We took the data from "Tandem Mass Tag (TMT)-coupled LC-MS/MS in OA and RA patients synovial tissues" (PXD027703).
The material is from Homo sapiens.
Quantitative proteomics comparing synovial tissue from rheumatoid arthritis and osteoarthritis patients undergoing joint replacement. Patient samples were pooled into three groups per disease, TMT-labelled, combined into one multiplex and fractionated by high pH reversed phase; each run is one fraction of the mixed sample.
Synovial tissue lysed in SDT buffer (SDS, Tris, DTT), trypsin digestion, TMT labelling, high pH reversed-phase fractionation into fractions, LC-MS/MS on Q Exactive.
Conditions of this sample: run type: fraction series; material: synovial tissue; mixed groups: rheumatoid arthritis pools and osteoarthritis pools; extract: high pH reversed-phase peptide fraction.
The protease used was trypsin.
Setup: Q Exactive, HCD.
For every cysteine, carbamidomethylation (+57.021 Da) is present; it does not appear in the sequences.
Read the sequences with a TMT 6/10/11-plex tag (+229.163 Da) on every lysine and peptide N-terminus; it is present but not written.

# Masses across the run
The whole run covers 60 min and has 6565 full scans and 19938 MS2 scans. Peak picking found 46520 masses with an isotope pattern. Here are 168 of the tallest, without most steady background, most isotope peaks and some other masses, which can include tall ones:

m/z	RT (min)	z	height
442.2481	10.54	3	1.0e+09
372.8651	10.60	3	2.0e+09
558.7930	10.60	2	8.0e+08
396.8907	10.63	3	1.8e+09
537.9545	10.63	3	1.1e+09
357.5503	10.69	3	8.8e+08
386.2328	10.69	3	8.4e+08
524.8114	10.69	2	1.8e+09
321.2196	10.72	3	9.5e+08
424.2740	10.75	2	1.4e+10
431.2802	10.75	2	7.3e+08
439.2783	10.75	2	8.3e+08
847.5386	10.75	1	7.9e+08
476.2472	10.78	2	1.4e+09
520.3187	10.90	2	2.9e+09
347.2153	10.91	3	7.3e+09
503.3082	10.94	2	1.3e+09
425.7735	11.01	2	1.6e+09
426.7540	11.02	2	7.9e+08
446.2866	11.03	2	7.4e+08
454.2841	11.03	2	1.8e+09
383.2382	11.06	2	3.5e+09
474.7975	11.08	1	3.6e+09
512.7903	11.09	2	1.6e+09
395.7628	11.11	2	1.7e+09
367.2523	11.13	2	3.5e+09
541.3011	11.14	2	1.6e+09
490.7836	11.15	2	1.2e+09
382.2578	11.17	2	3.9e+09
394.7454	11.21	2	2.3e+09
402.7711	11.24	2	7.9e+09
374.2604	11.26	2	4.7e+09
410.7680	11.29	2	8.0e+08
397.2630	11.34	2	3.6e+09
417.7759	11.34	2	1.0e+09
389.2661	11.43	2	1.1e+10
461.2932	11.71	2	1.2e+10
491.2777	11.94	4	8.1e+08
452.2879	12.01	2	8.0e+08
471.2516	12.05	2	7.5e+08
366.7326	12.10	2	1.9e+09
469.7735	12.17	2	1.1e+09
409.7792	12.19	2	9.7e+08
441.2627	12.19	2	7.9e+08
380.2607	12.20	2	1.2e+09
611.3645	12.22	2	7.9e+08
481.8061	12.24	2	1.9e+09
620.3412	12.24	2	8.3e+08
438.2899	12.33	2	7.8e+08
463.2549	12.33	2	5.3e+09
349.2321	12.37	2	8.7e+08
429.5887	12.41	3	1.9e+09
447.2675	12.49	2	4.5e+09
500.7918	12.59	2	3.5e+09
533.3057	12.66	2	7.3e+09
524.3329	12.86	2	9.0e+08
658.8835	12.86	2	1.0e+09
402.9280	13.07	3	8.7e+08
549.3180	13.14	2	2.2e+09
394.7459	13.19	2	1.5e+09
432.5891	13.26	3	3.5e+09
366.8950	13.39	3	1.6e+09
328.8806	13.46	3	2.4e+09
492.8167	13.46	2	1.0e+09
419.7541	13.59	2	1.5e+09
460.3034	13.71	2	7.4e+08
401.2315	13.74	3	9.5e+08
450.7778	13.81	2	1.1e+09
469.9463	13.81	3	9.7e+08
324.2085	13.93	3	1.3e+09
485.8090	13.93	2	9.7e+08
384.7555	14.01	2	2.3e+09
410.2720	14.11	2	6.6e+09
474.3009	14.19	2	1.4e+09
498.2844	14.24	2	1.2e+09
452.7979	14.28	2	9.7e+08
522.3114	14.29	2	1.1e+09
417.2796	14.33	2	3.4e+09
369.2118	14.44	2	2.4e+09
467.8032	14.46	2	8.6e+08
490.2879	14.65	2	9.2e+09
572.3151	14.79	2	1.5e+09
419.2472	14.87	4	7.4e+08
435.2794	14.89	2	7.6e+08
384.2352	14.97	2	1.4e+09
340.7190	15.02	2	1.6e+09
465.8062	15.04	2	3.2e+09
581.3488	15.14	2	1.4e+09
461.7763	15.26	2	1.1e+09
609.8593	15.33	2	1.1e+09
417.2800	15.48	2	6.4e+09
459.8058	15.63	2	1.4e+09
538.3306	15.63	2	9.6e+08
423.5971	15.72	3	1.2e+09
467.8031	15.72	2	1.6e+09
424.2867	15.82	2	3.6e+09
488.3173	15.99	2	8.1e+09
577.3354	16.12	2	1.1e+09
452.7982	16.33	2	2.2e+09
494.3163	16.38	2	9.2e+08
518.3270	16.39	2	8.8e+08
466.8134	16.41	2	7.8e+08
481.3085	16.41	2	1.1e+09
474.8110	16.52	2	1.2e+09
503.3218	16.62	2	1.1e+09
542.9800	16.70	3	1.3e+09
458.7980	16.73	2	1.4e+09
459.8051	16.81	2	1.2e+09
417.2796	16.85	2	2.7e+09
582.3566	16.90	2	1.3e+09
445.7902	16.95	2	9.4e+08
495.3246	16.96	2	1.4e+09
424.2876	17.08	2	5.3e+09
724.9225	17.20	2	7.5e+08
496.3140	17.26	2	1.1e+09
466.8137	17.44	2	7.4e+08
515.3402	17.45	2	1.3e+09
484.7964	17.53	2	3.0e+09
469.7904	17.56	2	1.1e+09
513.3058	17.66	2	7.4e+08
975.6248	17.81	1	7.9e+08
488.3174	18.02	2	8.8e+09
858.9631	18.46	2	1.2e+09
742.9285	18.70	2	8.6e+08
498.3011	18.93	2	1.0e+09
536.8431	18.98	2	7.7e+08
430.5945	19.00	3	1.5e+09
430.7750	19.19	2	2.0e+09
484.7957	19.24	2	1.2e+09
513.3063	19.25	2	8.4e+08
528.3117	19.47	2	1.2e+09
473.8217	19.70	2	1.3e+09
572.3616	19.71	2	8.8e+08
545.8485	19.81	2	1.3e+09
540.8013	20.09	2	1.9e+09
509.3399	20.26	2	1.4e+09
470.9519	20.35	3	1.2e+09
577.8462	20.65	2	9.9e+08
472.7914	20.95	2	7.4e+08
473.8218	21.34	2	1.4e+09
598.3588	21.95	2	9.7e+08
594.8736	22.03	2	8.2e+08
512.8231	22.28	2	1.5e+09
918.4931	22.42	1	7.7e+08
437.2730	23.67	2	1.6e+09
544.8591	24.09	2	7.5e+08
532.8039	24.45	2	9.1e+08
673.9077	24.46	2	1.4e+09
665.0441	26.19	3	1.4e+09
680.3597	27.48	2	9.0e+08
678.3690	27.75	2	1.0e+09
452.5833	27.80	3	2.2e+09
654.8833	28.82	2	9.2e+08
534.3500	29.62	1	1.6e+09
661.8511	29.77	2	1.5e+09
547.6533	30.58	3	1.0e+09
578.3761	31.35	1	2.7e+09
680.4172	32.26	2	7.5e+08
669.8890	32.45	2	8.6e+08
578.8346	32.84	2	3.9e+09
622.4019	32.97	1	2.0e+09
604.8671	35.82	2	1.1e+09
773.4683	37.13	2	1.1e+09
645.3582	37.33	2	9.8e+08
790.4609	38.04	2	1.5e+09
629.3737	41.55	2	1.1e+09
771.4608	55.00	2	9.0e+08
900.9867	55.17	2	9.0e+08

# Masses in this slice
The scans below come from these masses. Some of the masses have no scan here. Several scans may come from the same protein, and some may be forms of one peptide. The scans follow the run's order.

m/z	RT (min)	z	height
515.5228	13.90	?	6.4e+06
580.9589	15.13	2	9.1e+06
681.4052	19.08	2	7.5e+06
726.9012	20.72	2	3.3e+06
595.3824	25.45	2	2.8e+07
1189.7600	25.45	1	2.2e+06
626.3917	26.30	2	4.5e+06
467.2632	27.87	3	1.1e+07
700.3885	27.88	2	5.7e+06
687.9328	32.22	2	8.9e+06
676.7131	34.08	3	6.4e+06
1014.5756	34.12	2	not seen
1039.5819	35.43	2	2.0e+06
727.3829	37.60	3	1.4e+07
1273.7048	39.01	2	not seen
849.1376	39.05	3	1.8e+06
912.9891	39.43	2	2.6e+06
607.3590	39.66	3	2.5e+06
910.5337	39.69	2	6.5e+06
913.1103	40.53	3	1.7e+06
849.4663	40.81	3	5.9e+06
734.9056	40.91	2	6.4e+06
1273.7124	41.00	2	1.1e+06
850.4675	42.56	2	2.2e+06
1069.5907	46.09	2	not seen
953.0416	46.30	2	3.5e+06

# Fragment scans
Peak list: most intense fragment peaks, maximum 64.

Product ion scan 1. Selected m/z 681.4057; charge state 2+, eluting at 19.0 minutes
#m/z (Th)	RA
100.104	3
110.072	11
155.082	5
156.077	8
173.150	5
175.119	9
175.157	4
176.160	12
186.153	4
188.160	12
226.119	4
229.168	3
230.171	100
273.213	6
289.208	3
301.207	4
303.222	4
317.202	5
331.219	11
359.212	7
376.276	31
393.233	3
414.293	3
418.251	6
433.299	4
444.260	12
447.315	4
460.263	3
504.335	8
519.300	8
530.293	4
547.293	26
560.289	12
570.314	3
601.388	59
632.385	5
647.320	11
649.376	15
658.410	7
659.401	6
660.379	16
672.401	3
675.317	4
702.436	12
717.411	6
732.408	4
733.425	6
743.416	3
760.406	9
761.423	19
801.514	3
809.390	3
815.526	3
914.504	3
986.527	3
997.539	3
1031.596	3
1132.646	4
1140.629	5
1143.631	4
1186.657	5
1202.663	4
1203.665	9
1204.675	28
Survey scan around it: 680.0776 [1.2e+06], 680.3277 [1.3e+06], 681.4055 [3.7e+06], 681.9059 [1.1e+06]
Sequences that fit:
#1 TSEITPQK - 99%
Source protein: Titin (TTN, Q8WZ42)
Fragment matches:
- 376.276: y1
- 504.335: y2
- 601.388: y3
- 702.436: y4
- 815.526: y5
- 1031.596: y7
- 331.219: b1
- 418.251: b2
- 547.293: b3
- 660.379: b4
- 761.423: b5
- 743.416: b5-18
- 303.222: a1
- 519.300: a3
- 632.385: a4
- 733.425: a5
- 672.401: prec-18(2+)
- 230.171: intact tag

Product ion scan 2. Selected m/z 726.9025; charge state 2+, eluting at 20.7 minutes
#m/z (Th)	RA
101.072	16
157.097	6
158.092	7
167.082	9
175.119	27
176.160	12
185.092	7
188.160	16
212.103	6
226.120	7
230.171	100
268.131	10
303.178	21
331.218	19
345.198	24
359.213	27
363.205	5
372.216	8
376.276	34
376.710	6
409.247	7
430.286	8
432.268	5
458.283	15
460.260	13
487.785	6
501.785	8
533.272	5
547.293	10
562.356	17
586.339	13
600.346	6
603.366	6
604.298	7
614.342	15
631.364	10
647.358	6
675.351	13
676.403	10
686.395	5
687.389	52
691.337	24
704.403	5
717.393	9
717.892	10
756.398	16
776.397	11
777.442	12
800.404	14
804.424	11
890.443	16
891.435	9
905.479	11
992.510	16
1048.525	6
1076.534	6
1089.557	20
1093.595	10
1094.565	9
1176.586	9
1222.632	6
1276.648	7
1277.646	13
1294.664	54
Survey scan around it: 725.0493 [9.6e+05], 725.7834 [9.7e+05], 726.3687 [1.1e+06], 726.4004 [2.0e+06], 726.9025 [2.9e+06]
Sequences that fit:
#1 ETSQTNWK as its M+1 isotope - 99%
Source protein: Titin (TTN, Q8WZ42)
Fragment matches:
- 376.276: y1
- 562.356: y2
- 676.403: y3
- 777.442: y4
- 1093.595: y7
- 359.213: b1
- 460.260: b2
- 547.293: b3
- 675.351: b4
- 776.397: b5
- 890.443: b6
- 1076.534: b7
- 331.218: a1
- 432.268: a2
- 647.358: a4
- 1048.525: a7
- 717.393: prec-18(2+)
- 717.892: prec-17(2+)
- 101.072: imm. Q
- 230.171: intact tag

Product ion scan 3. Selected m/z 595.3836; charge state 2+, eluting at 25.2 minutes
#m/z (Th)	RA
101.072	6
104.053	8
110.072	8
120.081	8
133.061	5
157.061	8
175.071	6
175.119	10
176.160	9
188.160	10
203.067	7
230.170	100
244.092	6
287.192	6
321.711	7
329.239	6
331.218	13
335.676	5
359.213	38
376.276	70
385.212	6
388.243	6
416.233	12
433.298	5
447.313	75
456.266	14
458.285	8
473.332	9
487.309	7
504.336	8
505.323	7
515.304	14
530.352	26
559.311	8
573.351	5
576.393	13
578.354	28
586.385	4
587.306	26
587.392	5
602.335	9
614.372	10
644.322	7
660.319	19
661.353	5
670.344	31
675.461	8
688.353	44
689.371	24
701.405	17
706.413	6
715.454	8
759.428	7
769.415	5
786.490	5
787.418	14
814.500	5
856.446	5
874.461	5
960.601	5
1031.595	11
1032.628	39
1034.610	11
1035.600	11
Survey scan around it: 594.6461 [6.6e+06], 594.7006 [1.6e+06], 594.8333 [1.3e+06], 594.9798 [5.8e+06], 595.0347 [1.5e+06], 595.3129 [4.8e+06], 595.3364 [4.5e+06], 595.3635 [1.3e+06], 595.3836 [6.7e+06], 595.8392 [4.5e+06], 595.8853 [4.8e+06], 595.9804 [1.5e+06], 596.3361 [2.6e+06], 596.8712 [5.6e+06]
Sequences that fit:
#1 GEVVSIK - 99%
Source protein: Titin (TTN, Q8WZ42)
Fragment matches:
- 376.276: y1
- 576.393: y3
- 675.461: y4
- 287.192: b1
- 416.233: b2
- 515.304: b3
- 614.372: b4
- 701.405: b5
- 388.243: a2
- 487.309: a3
- 230.170: intact tag

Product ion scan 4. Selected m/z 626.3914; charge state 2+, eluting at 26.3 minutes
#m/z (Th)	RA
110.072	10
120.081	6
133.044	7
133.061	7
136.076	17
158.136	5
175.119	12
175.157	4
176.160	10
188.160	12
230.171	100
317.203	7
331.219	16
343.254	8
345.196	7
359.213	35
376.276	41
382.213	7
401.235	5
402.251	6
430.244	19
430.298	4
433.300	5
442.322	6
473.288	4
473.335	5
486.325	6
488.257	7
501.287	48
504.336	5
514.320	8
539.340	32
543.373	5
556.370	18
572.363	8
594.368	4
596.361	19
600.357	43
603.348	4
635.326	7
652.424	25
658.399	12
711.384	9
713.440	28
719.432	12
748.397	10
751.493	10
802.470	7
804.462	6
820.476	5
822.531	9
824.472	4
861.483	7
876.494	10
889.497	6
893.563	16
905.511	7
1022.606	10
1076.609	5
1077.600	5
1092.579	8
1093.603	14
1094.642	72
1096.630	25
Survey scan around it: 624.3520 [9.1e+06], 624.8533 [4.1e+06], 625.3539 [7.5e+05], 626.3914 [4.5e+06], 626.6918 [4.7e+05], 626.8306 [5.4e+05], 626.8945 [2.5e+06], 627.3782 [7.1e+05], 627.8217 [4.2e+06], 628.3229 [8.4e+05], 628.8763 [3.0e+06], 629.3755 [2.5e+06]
Sequences that fit:
#1 EAAVLYK - 99%
Source protein: Titin (TTN, Q8WZ42)
Fragment matches:
- 376.276: y1
- 539.340: y2
- 652.424: y3
- 751.493: y4
- 822.531: y5
- 893.563: y6
- 359.213: b1
- 501.287: b3
- 600.357: b4
- 713.440: b5
- 331.219: a1
- 402.251: a2
- 473.288: a3
- 572.363: a4
- 136.076: imm. Y
- 230.171: intact tag

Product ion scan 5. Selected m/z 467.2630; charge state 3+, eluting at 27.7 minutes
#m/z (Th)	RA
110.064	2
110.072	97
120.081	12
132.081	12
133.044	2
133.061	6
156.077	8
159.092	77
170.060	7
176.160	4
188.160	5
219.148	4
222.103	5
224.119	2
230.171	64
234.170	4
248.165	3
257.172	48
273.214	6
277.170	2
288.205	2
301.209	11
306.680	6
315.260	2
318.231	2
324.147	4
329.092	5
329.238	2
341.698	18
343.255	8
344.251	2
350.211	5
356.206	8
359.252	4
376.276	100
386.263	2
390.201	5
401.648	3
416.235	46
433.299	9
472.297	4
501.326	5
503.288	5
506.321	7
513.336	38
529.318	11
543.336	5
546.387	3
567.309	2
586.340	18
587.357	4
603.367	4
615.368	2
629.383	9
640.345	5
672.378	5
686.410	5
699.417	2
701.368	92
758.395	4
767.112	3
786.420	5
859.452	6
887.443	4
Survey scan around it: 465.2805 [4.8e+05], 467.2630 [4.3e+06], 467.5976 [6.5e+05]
Sequences that fit:
#1 ADLGDWHK - 99%
Source protein: Titin (TTN, Q8WZ42)
Fragment matches:
- 376.276: y1
- 513.336: y2
- 257.172: y2(2+)
- 699.417: y3
- 350.211: y3(2+)
- 301.209: b1
- 416.235: b2
- 529.318: b3
- 586.340: b4
- 701.368: b5
- 887.443: b6
- 359.252: y1-17
- 341.698: y3-17(2+)
- 273.214: a1
- 501.326: a3
- 859.452: a6
- 324.147: internal-WH
- 110.072: imm. H
- 159.092: imm. W
- 230.171: intact tag

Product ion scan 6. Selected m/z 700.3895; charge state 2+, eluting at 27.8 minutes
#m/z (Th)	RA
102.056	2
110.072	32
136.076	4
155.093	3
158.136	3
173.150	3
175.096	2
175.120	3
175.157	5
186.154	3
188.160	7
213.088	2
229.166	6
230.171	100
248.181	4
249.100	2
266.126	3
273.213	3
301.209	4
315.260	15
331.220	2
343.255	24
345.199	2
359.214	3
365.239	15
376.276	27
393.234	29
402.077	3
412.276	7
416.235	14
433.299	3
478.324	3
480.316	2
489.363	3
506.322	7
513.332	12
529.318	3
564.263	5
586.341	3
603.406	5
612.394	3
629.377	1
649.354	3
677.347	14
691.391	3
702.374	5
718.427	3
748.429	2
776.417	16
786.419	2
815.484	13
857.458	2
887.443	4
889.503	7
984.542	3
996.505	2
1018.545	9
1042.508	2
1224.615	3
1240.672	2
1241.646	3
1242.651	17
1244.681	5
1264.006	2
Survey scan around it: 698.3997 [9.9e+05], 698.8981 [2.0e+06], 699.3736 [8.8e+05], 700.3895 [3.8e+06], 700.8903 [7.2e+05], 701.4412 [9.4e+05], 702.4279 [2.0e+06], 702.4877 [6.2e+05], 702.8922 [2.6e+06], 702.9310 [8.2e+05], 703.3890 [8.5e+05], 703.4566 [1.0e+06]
The same neutral mass as scan 5, in a different charge state and at about the same time. Recurring here: scan 5's b1, b2, b3, b4, b6, y1 and y2.
Sequences that fit:
#1 ADLGDWHK - 99%
Source protein: Titin (TTN, Q8WZ42)
Fragment matches:
- 376.276: y1
- 513.332: y2
- 984.542: y6
- 301.209: b1
- 416.235: b2
- 529.318: b3
- 586.341: b4
- 887.443: b6
- 273.213: a1
- 691.391: prec-18(2+)
- 110.072: imm. H
- 230.171: intact tag

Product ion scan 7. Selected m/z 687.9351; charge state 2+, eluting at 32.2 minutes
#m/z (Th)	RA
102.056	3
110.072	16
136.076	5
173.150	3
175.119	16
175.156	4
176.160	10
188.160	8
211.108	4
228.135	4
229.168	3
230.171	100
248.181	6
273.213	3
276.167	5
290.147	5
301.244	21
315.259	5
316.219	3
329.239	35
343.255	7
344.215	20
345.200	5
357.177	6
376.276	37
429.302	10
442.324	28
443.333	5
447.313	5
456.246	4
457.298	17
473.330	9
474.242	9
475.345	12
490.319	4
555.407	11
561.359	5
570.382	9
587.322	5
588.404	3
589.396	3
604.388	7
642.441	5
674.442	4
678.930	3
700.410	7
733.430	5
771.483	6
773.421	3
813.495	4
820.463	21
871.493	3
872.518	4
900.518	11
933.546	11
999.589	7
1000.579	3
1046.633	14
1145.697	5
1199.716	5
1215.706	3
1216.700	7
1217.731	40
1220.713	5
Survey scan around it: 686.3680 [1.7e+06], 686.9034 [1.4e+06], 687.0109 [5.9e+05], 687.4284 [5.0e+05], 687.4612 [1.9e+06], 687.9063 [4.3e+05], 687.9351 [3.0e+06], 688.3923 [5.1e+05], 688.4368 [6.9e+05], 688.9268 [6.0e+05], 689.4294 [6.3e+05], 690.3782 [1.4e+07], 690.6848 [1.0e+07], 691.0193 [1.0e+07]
Sequences that fit:
#1 VLISEEVK - 99%
Source protein: Titin (TTN, Q8WZ42)
Fragment matches:
- 376.276: y1
- 475.345: y2
- 604.388: y3
- 733.430: y4
- 820.463: y5
- 933.546: y6
- 1046.633: y7
- 329.239: b1
- 442.324: b2
- 555.407: b3
- 642.441: b4
- 771.483: b5
- 900.518: b6
- 999.589: b7
- 301.244: a1
- 678.930: prec-18(2+)
- 102.056: imm. E
- 230.171: intact tag

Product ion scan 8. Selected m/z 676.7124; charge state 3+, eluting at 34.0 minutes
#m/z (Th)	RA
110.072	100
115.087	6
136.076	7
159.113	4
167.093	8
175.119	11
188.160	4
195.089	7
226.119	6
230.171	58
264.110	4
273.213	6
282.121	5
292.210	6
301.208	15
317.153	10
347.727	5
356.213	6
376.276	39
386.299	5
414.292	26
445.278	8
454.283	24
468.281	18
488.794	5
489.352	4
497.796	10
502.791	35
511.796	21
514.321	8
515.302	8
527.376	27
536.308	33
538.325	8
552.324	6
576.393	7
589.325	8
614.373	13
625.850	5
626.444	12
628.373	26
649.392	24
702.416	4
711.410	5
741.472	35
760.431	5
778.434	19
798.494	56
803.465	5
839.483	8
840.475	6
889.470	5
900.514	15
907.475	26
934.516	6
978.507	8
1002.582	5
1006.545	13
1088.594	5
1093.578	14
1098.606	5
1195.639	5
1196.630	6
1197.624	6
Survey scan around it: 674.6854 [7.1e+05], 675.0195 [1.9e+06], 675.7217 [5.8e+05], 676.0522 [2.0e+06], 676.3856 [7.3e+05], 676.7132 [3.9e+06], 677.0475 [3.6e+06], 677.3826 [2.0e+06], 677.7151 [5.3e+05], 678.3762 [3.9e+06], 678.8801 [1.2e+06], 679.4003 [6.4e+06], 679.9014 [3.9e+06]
Sequences that fit:
#1 AIIVDGHSVEELCK - 99%
Source protein: Transketolase (TKT, P29401)
Fragment matches:
- 376.276: y1
- 536.308: y2
- 649.392: y3
- 778.434: y4
- 907.475: y5
- 1006.545: y6
- 1093.578: y7
- 301.208: b1
- 414.292: b2
- 527.376: b3
- 626.444: b4
- 741.472: b5
- 798.494: b6
- 468.281: b7(2+)
- 511.796: b8(2+)
- 625.850: b10(2+)
- 760.431: y4-18
- 889.470: y5-18
- 502.791: b8-18(2+)
- 552.324: b9-18(2+)
- 273.213: a1
- 386.299: a2
- 167.093: internal-GH-28
- 195.089: internal-GH
- 264.110: internal-GHS-18
- 282.121: internal-GHS
- 110.072: imm. H
- 230.171: intact tag

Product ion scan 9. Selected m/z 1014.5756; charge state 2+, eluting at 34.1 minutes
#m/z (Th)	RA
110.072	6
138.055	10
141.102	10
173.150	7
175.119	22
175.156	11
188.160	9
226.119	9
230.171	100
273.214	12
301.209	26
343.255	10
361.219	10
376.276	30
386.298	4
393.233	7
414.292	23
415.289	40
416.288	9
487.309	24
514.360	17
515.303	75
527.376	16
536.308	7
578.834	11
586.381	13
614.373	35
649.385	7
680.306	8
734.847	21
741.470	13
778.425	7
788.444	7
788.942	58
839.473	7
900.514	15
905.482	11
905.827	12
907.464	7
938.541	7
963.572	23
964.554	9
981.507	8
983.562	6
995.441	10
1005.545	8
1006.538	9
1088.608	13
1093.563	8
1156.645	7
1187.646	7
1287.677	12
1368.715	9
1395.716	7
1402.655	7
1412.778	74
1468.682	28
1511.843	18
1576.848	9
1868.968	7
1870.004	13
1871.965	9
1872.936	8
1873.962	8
Same neutral mass as scan 8, at another charge and at about the same time. The peaks in common include scan 8's b5, y1, y2, y3, y4, y5, y6 and y7.
Sequences that fit:
#1 AIIVDGHSVEELCK - 90%
Source protein: Transketolase (TKT, P29401)
Fragment matches:
- 376.276: y1
- 536.308: y2
- 649.385: y3
- 778.425: y4
- 907.464: y5
- 1006.538: y6
- 1093.563: y7
- 1287.677: y9
- 301.209: b1
- 414.292: b2
- 527.376: b3
- 741.470: b5
- 273.214: a1
- 386.298: a2
- 1005.545: prec-18(2+)
- 110.072: imm. H
- 230.171: intact tag

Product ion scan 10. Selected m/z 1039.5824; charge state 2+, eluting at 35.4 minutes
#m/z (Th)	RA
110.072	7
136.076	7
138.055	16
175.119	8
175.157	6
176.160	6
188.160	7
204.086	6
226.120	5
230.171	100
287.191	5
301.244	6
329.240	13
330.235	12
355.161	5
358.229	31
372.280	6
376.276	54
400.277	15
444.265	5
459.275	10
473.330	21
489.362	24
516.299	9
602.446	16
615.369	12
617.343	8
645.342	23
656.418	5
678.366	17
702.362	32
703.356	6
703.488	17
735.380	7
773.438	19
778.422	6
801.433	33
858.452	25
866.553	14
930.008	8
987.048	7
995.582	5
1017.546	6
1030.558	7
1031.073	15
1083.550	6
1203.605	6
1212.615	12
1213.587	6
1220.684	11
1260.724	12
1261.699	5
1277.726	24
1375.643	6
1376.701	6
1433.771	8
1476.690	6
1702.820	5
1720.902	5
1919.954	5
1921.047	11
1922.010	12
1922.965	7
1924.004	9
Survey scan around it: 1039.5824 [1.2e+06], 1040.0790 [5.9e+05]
Sequences that fit:
#1 QTGEGVGPQEYTLLK - 99%
Source protein: Leucine--tRNA ligase, cytoplasmic (LARS1, Q9P2J5)
Fragment matches:
- 376.276: y1
- 489.362: y2
- 602.446: y3
- 703.488: y4
- 866.553: y5
- 995.582: y6
- 1277.726: y9
- 1720.902: y14
- 358.229: b1
- 459.275: b2
- 516.299: b3
- 645.342: b4
- 702.362: b5
- 801.433: b6
- 858.452: b7
- 1083.550: b9
- 1212.615: b10
- 1375.643: b11
- 1476.690: b12
- 1260.724: y9-17
- 330.235: a1
- 617.343: a4
- 773.438: a6
- 1030.558: prec-18(2+)
- 1031.073: prec-17(2+)
- 226.120: internal-PQ
- 355.161: internal-PQE
- 136.076: imm. Y
- 230.171: intact tag

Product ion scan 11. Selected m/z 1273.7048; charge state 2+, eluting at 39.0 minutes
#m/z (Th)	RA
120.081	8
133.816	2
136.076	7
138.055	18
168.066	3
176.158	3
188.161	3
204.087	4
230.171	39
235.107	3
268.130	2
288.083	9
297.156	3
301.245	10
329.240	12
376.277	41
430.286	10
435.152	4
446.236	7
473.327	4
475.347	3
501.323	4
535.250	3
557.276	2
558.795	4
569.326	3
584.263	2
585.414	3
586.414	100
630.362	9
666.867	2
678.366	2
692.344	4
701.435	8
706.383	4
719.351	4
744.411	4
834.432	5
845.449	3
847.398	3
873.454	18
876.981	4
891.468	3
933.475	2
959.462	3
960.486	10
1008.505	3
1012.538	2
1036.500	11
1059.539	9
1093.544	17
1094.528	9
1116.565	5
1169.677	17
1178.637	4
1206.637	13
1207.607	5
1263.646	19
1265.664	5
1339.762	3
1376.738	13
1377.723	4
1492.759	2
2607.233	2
Sequences that fit:
#1 VTAENEYGIGLPAQTADPIK as its M+1 isotope - 99%
Source protein: Titin (TTN, Q8WZ42)
Fragment matches:
- 376.277: y1
- 586.414: y3
- 701.435: y4
- 1169.677: y9
- 1339.762: y11
- 329.240: b1
- 430.286: b2
- 501.323: b3
- 630.362: b4
- 744.411: b5
- 873.454: b6
- 1036.500: b7
- 1093.544: b8
- 1206.637: b9
- 1263.646: b10
- 1376.738: b11
- 301.245: a1
- 473.327: a3
- 297.156: internal-PAQ
- 136.076: imm. Y
- 230.171: intact tag

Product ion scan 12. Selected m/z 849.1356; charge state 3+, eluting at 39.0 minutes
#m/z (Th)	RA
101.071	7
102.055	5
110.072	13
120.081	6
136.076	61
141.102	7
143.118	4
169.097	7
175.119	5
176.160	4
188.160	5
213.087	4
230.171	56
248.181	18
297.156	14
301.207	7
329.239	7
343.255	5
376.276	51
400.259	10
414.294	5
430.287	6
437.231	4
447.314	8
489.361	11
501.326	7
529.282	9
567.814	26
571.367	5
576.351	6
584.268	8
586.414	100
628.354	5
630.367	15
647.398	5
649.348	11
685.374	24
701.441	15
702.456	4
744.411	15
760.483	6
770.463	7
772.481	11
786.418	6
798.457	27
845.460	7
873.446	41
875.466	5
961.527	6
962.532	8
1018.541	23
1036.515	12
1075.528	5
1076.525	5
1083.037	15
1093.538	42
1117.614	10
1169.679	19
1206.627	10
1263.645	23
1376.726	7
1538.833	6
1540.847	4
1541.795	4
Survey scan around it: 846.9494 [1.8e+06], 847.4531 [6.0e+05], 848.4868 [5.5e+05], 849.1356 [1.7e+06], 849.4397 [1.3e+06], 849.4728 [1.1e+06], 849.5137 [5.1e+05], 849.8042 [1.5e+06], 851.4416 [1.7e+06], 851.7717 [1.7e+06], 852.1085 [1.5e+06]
Sequences that fit:
#1 VTAENEYGIGLPAQTADPIK - 99%
Source protein: Titin (TTN, Q8WZ42)
Fragment matches:
- 376.276: y1
- 489.361: y2
- 586.414: y3
- 701.441: y4
- 772.481: y5
- 1169.679: y9
- 329.239: b1
- 430.287: b2
- 501.326: b3
- 630.367: b4
- 744.411: b5
- 873.446: b6
- 1036.515: b7
- 1093.538: b8
- 1206.627: b9
- 1263.645: b10
- 1376.726: b11
- 1075.528: b8-18
- 845.460: a6
- 141.102: internal-PA-28
- 169.097: internal-PA
- 213.087: internal-DP
- 297.156: internal-PAQ
- 584.268: internal-PAQTAD
- 101.071: imm. Q
- 102.055: imm. E
- 136.076: imm. Y
- 230.171: intact tag
- 1076.525: b8-18 isotope

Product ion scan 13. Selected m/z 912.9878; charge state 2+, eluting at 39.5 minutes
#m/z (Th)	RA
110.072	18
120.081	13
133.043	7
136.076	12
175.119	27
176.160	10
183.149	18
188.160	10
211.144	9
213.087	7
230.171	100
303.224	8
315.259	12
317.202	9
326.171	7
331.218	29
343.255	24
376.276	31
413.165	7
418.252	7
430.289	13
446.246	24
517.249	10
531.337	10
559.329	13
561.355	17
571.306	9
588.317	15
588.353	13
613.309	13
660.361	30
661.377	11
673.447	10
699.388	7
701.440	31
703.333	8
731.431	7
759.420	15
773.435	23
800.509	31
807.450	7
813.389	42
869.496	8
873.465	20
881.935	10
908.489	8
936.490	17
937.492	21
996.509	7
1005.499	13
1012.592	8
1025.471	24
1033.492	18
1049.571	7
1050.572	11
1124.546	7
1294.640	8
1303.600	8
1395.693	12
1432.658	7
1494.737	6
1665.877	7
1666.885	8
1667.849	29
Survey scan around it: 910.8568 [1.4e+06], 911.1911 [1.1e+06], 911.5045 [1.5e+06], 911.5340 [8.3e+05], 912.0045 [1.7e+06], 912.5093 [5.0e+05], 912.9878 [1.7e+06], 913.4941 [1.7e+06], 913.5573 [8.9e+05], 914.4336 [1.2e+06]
Sequences that fit:
#1 TVTGLVPDAEYQFR - 99%
Source protein: Titin (TTN, Q8WZ42)
Fragment matches:
- 175.119: y1
- 613.309: y4
- 813.389: y6
- 1025.471: y8
- 1124.546: y9
- 1294.640: y11
- 1395.693: y12
- 331.218: b1
- 430.289: b2
- 531.337: b3
- 588.353: b4
- 701.440: b5
- 800.509: b6
- 1012.592: b8
- 303.224: a1
- 673.447: a5
- 413.165: internal-PDAE
- 120.081: imm. F
- 136.076: imm. Y
- 230.171: intact tag

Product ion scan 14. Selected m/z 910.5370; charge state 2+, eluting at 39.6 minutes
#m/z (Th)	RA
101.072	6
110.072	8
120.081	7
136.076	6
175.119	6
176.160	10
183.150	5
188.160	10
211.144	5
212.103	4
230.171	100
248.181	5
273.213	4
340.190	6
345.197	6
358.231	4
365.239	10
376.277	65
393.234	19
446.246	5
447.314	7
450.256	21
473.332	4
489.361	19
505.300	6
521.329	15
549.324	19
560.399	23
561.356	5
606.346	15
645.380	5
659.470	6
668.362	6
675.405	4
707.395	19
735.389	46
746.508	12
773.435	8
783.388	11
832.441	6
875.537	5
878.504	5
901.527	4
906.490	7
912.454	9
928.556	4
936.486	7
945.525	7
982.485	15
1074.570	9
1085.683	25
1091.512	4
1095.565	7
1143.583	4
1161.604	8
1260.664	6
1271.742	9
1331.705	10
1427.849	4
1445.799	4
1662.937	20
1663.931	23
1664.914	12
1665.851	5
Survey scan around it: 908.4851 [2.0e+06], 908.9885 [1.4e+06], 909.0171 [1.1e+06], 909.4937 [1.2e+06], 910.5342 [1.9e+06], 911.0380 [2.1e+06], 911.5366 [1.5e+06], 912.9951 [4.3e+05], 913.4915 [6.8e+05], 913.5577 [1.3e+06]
Sequences that fit:
#1 YGVGEPLESVAIK - 99%
Source protein: Titin (TTN, Q8WZ42)
Fragment matches:
- 376.277: y1
- 489.361: y2
- 560.399: y3
- 659.470: y4
- 875.537: y6
- 1085.683: y8
- 1271.742: y10
- 393.234: b1
- 450.256: b2
- 549.324: b3
- 606.346: b4
- 735.389: b5
- 832.441: b6
- 945.525: b7
- 1074.570: b8
- 1161.604: b9
- 1260.664: b10
- 1331.705: b11
- 1143.583: b9-18
- 365.239: a1
- 521.329: a3
- 707.395: a5
- 901.527: prec-18(2+)
- 183.150: internal-PL-28
- 211.144: internal-PL
- 340.190: internal-EPL
- 136.076: imm. Y
- 230.171: intact tag

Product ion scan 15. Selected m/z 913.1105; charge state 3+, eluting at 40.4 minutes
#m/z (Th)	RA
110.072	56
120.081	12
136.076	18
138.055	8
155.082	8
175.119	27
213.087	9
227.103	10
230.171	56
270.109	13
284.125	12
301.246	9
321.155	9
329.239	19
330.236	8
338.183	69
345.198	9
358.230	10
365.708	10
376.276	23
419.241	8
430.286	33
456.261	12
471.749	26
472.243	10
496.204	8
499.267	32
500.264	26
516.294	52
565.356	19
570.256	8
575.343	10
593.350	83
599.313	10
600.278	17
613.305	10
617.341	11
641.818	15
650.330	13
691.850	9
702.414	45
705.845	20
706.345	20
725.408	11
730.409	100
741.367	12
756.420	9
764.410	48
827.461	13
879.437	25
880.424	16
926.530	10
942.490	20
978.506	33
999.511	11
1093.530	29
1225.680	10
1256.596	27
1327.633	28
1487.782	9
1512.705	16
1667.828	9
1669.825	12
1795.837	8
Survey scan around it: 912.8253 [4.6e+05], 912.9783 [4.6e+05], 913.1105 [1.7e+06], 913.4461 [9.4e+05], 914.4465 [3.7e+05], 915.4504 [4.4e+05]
Sequences that fit:
#1 VTYHPDGPEGQAYDVDFTPPFR - 99%
Source protein: Lysine--tRNA ligase (KARS1, Q15046)
Fragment matches:
- 175.119: y1
- 419.241: y3
- 516.294: y4
- 617.341: y5
- 764.410: y6
- 879.437: y7
- 978.506: y8
- 1093.530: y9
- 1256.596: y10
- 1327.633: y11
- 1512.705: y13
- 1795.837: y16
- 329.239: b1
- 430.286: b2
- 593.350: b3
- 730.409: b4
- 365.708: b4(2+)
- 827.461: b5
- 942.490: b6
- 471.749: b6(2+)
- 999.511: b7
- 500.264: b7(2+)
- 613.305: b9(2+)
- 641.818: b10(2+)
- 705.845: b11(2+)
- 741.367: b12(2+)
- 499.267: y4-17
- 575.343: b3-18
- 301.246: a1
- 565.356: a3
- 702.414: a4
- 155.082: internal-GP
- 213.087: internal-PD
- 227.103: internal-PE
- 270.109: internal-PDG
- 284.125: internal-GPE
- 496.204: internal-PDGPE
- 110.072: imm. H
- 120.081: imm. F
- 136.076: imm. Y
- 230.171: intact tag
- 706.345: b11(2+) isotope
Likely also present: QGLNNAVALDFDYR, 2+, precursor 912.98. Ions: y2 338.183, y4 600.278, b5 756.420, b7 926.530, b10 1225.680

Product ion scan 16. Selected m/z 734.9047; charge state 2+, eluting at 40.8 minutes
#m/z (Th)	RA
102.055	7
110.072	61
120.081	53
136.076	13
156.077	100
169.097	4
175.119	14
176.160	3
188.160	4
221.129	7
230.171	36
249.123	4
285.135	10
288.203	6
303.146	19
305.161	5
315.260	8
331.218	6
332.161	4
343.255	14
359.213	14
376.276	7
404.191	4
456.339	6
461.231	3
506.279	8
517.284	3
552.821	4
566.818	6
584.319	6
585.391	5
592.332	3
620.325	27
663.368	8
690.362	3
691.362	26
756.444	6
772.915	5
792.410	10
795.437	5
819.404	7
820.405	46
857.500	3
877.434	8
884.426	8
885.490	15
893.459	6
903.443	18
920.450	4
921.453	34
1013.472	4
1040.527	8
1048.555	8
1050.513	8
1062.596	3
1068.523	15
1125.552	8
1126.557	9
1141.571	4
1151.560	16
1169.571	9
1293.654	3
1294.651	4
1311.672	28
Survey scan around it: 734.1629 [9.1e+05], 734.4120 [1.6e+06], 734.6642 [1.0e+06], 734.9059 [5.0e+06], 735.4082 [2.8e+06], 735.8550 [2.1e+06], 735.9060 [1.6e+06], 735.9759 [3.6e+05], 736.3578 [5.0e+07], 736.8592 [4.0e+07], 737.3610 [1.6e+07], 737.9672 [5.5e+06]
Sequences that fit:
#1 LLEGNEYVFR - 99%
Source protein: Titin (TTN, Q8WZ42)
Fragment matches:
- 175.119: y1
- 584.319: y4
- 884.426: y7
- 1013.472: y8
- 1126.557: y9
- 343.255: b1
- 456.339: b2
- 756.444: b5
- 885.490: b6
- 1048.555: b7
- 305.161: y2-17
- 315.260: a1
- 857.500: a6
- 102.055: imm. E
- 120.081: imm. F
- 136.076: imm. Y
- 230.171: intact tag

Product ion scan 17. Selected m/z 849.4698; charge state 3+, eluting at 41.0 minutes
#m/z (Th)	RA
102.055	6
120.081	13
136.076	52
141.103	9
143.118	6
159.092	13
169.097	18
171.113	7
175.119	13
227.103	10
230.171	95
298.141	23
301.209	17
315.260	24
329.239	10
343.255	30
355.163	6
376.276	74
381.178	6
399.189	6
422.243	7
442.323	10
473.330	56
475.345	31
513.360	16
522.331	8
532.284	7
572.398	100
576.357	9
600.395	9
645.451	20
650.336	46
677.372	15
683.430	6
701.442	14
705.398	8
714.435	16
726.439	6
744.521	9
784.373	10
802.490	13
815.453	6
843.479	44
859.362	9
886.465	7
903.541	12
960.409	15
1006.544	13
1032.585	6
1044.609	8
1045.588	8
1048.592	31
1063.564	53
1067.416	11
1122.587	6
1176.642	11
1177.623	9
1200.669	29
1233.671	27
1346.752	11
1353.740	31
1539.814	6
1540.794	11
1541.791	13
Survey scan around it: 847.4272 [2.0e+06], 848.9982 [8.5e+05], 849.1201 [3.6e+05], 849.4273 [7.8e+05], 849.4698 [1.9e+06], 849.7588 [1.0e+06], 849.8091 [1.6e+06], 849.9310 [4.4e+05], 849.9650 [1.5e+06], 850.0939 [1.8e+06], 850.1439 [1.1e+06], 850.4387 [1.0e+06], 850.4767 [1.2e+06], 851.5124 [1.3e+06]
Sequences that fit:
#1 VLASNEYGIGLPAETTEPVK - 90%
Source protein: Titin (TTN, Q8WZ42)
Fragment matches:
- 376.276: y1
- 475.345: y2
- 572.398: y3
- 701.442: y4
- 802.490: y5
- 903.541: y6
- 1032.585: y7
- 1200.669: y9
- 329.239: b1
- 442.323: b2
- 513.360: b3
- 600.395: b4
- 714.435: b5
- 843.479: b6
- 1006.544: b7
- 1063.564: b8
- 1176.642: b9
- 1233.671: b10
- 1346.752: b11
- 683.430: y4-18
- 1353.740: y11-17
- 677.372: y11-17(2+)
- 141.103: internal-PA-28
- 143.118: internal-GI-28
- 169.097: internal-PA
- 171.113: internal-GI
- 227.103: internal-EP
- 298.141: internal-PAE
- 399.189: internal-PAET
- 102.055: imm. E
- 136.076: imm. Y
- 230.171: intact tag

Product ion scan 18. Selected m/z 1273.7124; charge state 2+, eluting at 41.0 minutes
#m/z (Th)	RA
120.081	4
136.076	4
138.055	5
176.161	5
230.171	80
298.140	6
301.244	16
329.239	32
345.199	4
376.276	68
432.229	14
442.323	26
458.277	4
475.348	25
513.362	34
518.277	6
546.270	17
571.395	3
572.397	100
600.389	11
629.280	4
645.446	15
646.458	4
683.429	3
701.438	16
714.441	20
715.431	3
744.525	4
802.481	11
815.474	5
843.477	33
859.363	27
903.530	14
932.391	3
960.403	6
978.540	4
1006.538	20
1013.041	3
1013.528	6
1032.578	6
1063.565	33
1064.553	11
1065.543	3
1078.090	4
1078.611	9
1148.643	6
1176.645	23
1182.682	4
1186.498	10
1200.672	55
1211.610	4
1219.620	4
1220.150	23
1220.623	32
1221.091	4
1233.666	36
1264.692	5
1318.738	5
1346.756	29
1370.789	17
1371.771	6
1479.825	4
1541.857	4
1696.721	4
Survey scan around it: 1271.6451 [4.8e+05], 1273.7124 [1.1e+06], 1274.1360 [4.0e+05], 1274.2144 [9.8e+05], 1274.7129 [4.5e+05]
Same neutral mass as scan 17, in a different charge state and at about the same time. The peaks in common include scan 17's y1, y2, y3, y4, y5, y6, y7 and y9.
Sequences that fit:
#1 VLASNEYGIGLPAETTEPVK - 99%
Source protein: Titin (TTN, Q8WZ42)
Fragment matches:
- 376.276: y1
- 475.348: y2
- 572.397: y3
- 701.438: y4
- 802.481: y5
- 903.530: y6
- 1032.578: y7
- 1200.672: y9
- 1370.789: y11
- 329.239: b1
- 442.323: b2
- 513.362: b3
- 600.389: b4
- 714.441: b5
- 843.477: b6
- 1006.538: b7
- 1063.565: b8
- 1176.645: b9
- 1233.666: b10
- 1346.756: b11
- 683.429: y4-18
- 301.244: a1
- 978.540: a7
- 1264.692: prec-18(2+)
- 298.140: internal-PAE
- 629.280: internal-PAETTE
- 136.076: imm. Y
- 230.171: intact tag

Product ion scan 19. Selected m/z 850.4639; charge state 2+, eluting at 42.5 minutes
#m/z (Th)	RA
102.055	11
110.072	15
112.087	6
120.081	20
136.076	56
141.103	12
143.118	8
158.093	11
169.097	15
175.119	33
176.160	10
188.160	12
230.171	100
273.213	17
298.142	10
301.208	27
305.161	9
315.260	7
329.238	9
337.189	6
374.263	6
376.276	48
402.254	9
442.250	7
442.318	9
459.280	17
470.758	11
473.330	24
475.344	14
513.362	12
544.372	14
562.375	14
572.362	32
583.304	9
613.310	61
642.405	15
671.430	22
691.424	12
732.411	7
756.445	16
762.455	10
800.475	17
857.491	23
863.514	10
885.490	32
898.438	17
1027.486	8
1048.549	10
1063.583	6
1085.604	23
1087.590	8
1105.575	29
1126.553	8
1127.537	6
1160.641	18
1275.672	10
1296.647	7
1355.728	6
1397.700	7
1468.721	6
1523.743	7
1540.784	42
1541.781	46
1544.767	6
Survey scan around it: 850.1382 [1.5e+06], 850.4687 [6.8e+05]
Sequences that fit:
#1 ATGLVEGLDYQFR as its M+2 isotope - 99%
Source protein: Titin (TTN, Q8WZ42)
Fragment matches:
- 175.119: y1
- 613.310: y4
- 898.438: y7
- 1027.486: y8
- 1126.553: y9
- 1296.647: y11
- 1397.700: y12
- 301.208: b1
- 402.254: b2
- 459.280: b3
- 572.362: b4
- 671.430: b5
- 800.475: b6
- 857.491: b7
- 1085.604: b9
- 158.093: y1-17
- 305.161: y2-17
- 273.213: a1
- 374.263: a2
- 102.055: imm. E
- 112.087: imm. R-17
- 120.081: imm. F
- 136.076: imm. Y
- 230.171: intact tag

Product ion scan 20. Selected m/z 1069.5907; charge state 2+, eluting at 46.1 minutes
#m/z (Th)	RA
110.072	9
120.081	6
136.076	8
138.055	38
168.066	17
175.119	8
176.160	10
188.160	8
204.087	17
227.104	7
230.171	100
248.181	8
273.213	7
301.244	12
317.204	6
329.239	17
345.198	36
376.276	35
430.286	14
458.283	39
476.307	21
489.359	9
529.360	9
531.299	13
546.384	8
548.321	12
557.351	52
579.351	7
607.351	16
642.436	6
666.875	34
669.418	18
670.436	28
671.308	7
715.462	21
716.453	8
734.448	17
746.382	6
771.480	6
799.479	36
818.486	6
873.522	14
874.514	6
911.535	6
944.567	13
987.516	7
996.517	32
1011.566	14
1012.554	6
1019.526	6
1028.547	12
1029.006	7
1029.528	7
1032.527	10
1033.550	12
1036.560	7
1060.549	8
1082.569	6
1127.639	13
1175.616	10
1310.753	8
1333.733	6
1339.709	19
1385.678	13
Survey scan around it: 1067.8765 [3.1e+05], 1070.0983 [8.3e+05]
Sequences that fit:
#1 DLVIEPDVKPAFSSY - 99%
Source protein: Titin (TTN, Q8WZ42)
Fragment matches:
- 671.308: y6
- 1127.639: y8
- 1339.709: y10
- 345.198: b1
- 458.283: b2
- 557.351: b3
- 670.436: b4
- 799.479: b5
- 1011.566: b7
- 734.448: b9(2+)
- 818.486: b11(2+)
- 317.204: a1
- 430.286: a2
- 529.360: a3
- 771.480: a5
- 669.418: internal-PDVK
- 120.081: imm. F
- 136.076: imm. Y
- 230.171: intact tag

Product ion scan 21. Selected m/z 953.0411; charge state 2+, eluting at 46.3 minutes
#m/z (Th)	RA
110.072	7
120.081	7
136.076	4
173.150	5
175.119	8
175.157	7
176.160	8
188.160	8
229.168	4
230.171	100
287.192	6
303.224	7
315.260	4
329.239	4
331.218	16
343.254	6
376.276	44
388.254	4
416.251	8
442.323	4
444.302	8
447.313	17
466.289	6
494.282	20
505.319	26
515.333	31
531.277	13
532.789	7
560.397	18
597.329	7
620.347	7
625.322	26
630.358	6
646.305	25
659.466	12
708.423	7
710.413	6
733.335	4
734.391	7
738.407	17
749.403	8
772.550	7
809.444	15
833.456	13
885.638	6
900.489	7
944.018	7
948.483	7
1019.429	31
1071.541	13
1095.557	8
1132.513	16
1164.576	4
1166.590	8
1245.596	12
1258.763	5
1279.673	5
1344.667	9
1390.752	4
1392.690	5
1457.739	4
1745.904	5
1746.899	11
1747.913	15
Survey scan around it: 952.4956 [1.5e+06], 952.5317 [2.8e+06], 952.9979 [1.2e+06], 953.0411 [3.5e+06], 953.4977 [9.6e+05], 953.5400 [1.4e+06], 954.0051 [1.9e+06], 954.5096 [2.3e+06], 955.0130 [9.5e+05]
Sequences that fit:
#1 WDDSGNDIIVLAK as its M+1 isotope - 90%
Fragment matches:
- 376.276: y1
- 447.313: y2
- 560.397: y3
- 659.466: y4
- 772.550: y5
- 885.638: y6
- 1258.763: y10
- 416.251: b1
- 531.277: b2
- 646.305: b3
- 733.335: b4
- 1019.429: b7
- 1132.513: b8
- 1245.596: b9
- 1344.667: b10
- 1457.739: b11
- 388.254: a1
- 944.018: prec-17(2+)
- 230.171: intact tag
Likely also present: TYMLAFDVNDEK, 2+, precursor 952.50. Ions: b2 494.282, y2 505.319, y3 620.347, b3 625.322, y4 734.391, b4 738.407, b5 809.444, y5 833.456, y6 948.483, b7 1071.541, y7 1095.557, y8 1166.590, y9 1279.673

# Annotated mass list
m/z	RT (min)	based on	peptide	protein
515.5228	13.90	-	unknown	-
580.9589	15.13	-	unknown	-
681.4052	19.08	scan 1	TSEITPQK	TTN
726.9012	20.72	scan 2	ETSQTNWK as its M+1 isotope	TTN
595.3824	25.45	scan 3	GEVVSIK	TTN
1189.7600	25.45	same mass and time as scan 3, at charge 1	GEVVSIK	TTN
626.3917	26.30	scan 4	EAAVLYK	TTN
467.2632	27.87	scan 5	ADLGDWHK	TTN
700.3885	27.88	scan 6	ADLGDWHK	TTN
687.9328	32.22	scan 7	VLISEEVK	TTN
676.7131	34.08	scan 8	AIIVDGHSVEELCK	TKT
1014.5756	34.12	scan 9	AIIVDGHSVEELCK	TKT
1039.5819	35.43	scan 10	QTGEGVGPQEYTLLK	LARS1
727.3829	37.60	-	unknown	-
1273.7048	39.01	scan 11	VTAENEYGIGLPAQTADPIK as its M+1 isotope	TTN
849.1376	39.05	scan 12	VTAENEYGIGLPAQTADPIK	TTN
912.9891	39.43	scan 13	TVTGLVPDAEYQFR	TTN
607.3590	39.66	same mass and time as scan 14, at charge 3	YGVGEPLESVAIK	TTN
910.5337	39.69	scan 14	YGVGEPLESVAIK	TTN
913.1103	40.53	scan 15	VTYHPDGPEGQAYDVDFTPPFR	KARS1
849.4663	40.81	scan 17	VLASNEYGIGLPAETTEPVK	TTN
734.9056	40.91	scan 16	LLEGNEYVFR	TTN
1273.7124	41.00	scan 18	VLASNEYGIGLPAETTEPVK	TTN
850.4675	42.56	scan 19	ATGLVEGLDYQFR as its M+2 isotope	TTN
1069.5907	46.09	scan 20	DLVIEPDVKPAFSSY	TTN
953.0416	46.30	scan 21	WDDSGNDIIVLAK as its M+1 isotope	-

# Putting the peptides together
- Scans 1, 2, 3, 4, 5, 6, 7, 11, 12, 13, 14, 16, 17, 18, 19 and 20: 13 peptides of Titin (TTN, Q8WZ42). These scans cover residues 24034-24053, 24152-24166, 24710-24719, 26199-26218, 26890-26902, 28625-28632, 28745-28757, 29222-29229, 31317-31330, 31969-31975, 32864-32870, 33884-33891 and 33929-33936 of its 34350 residues.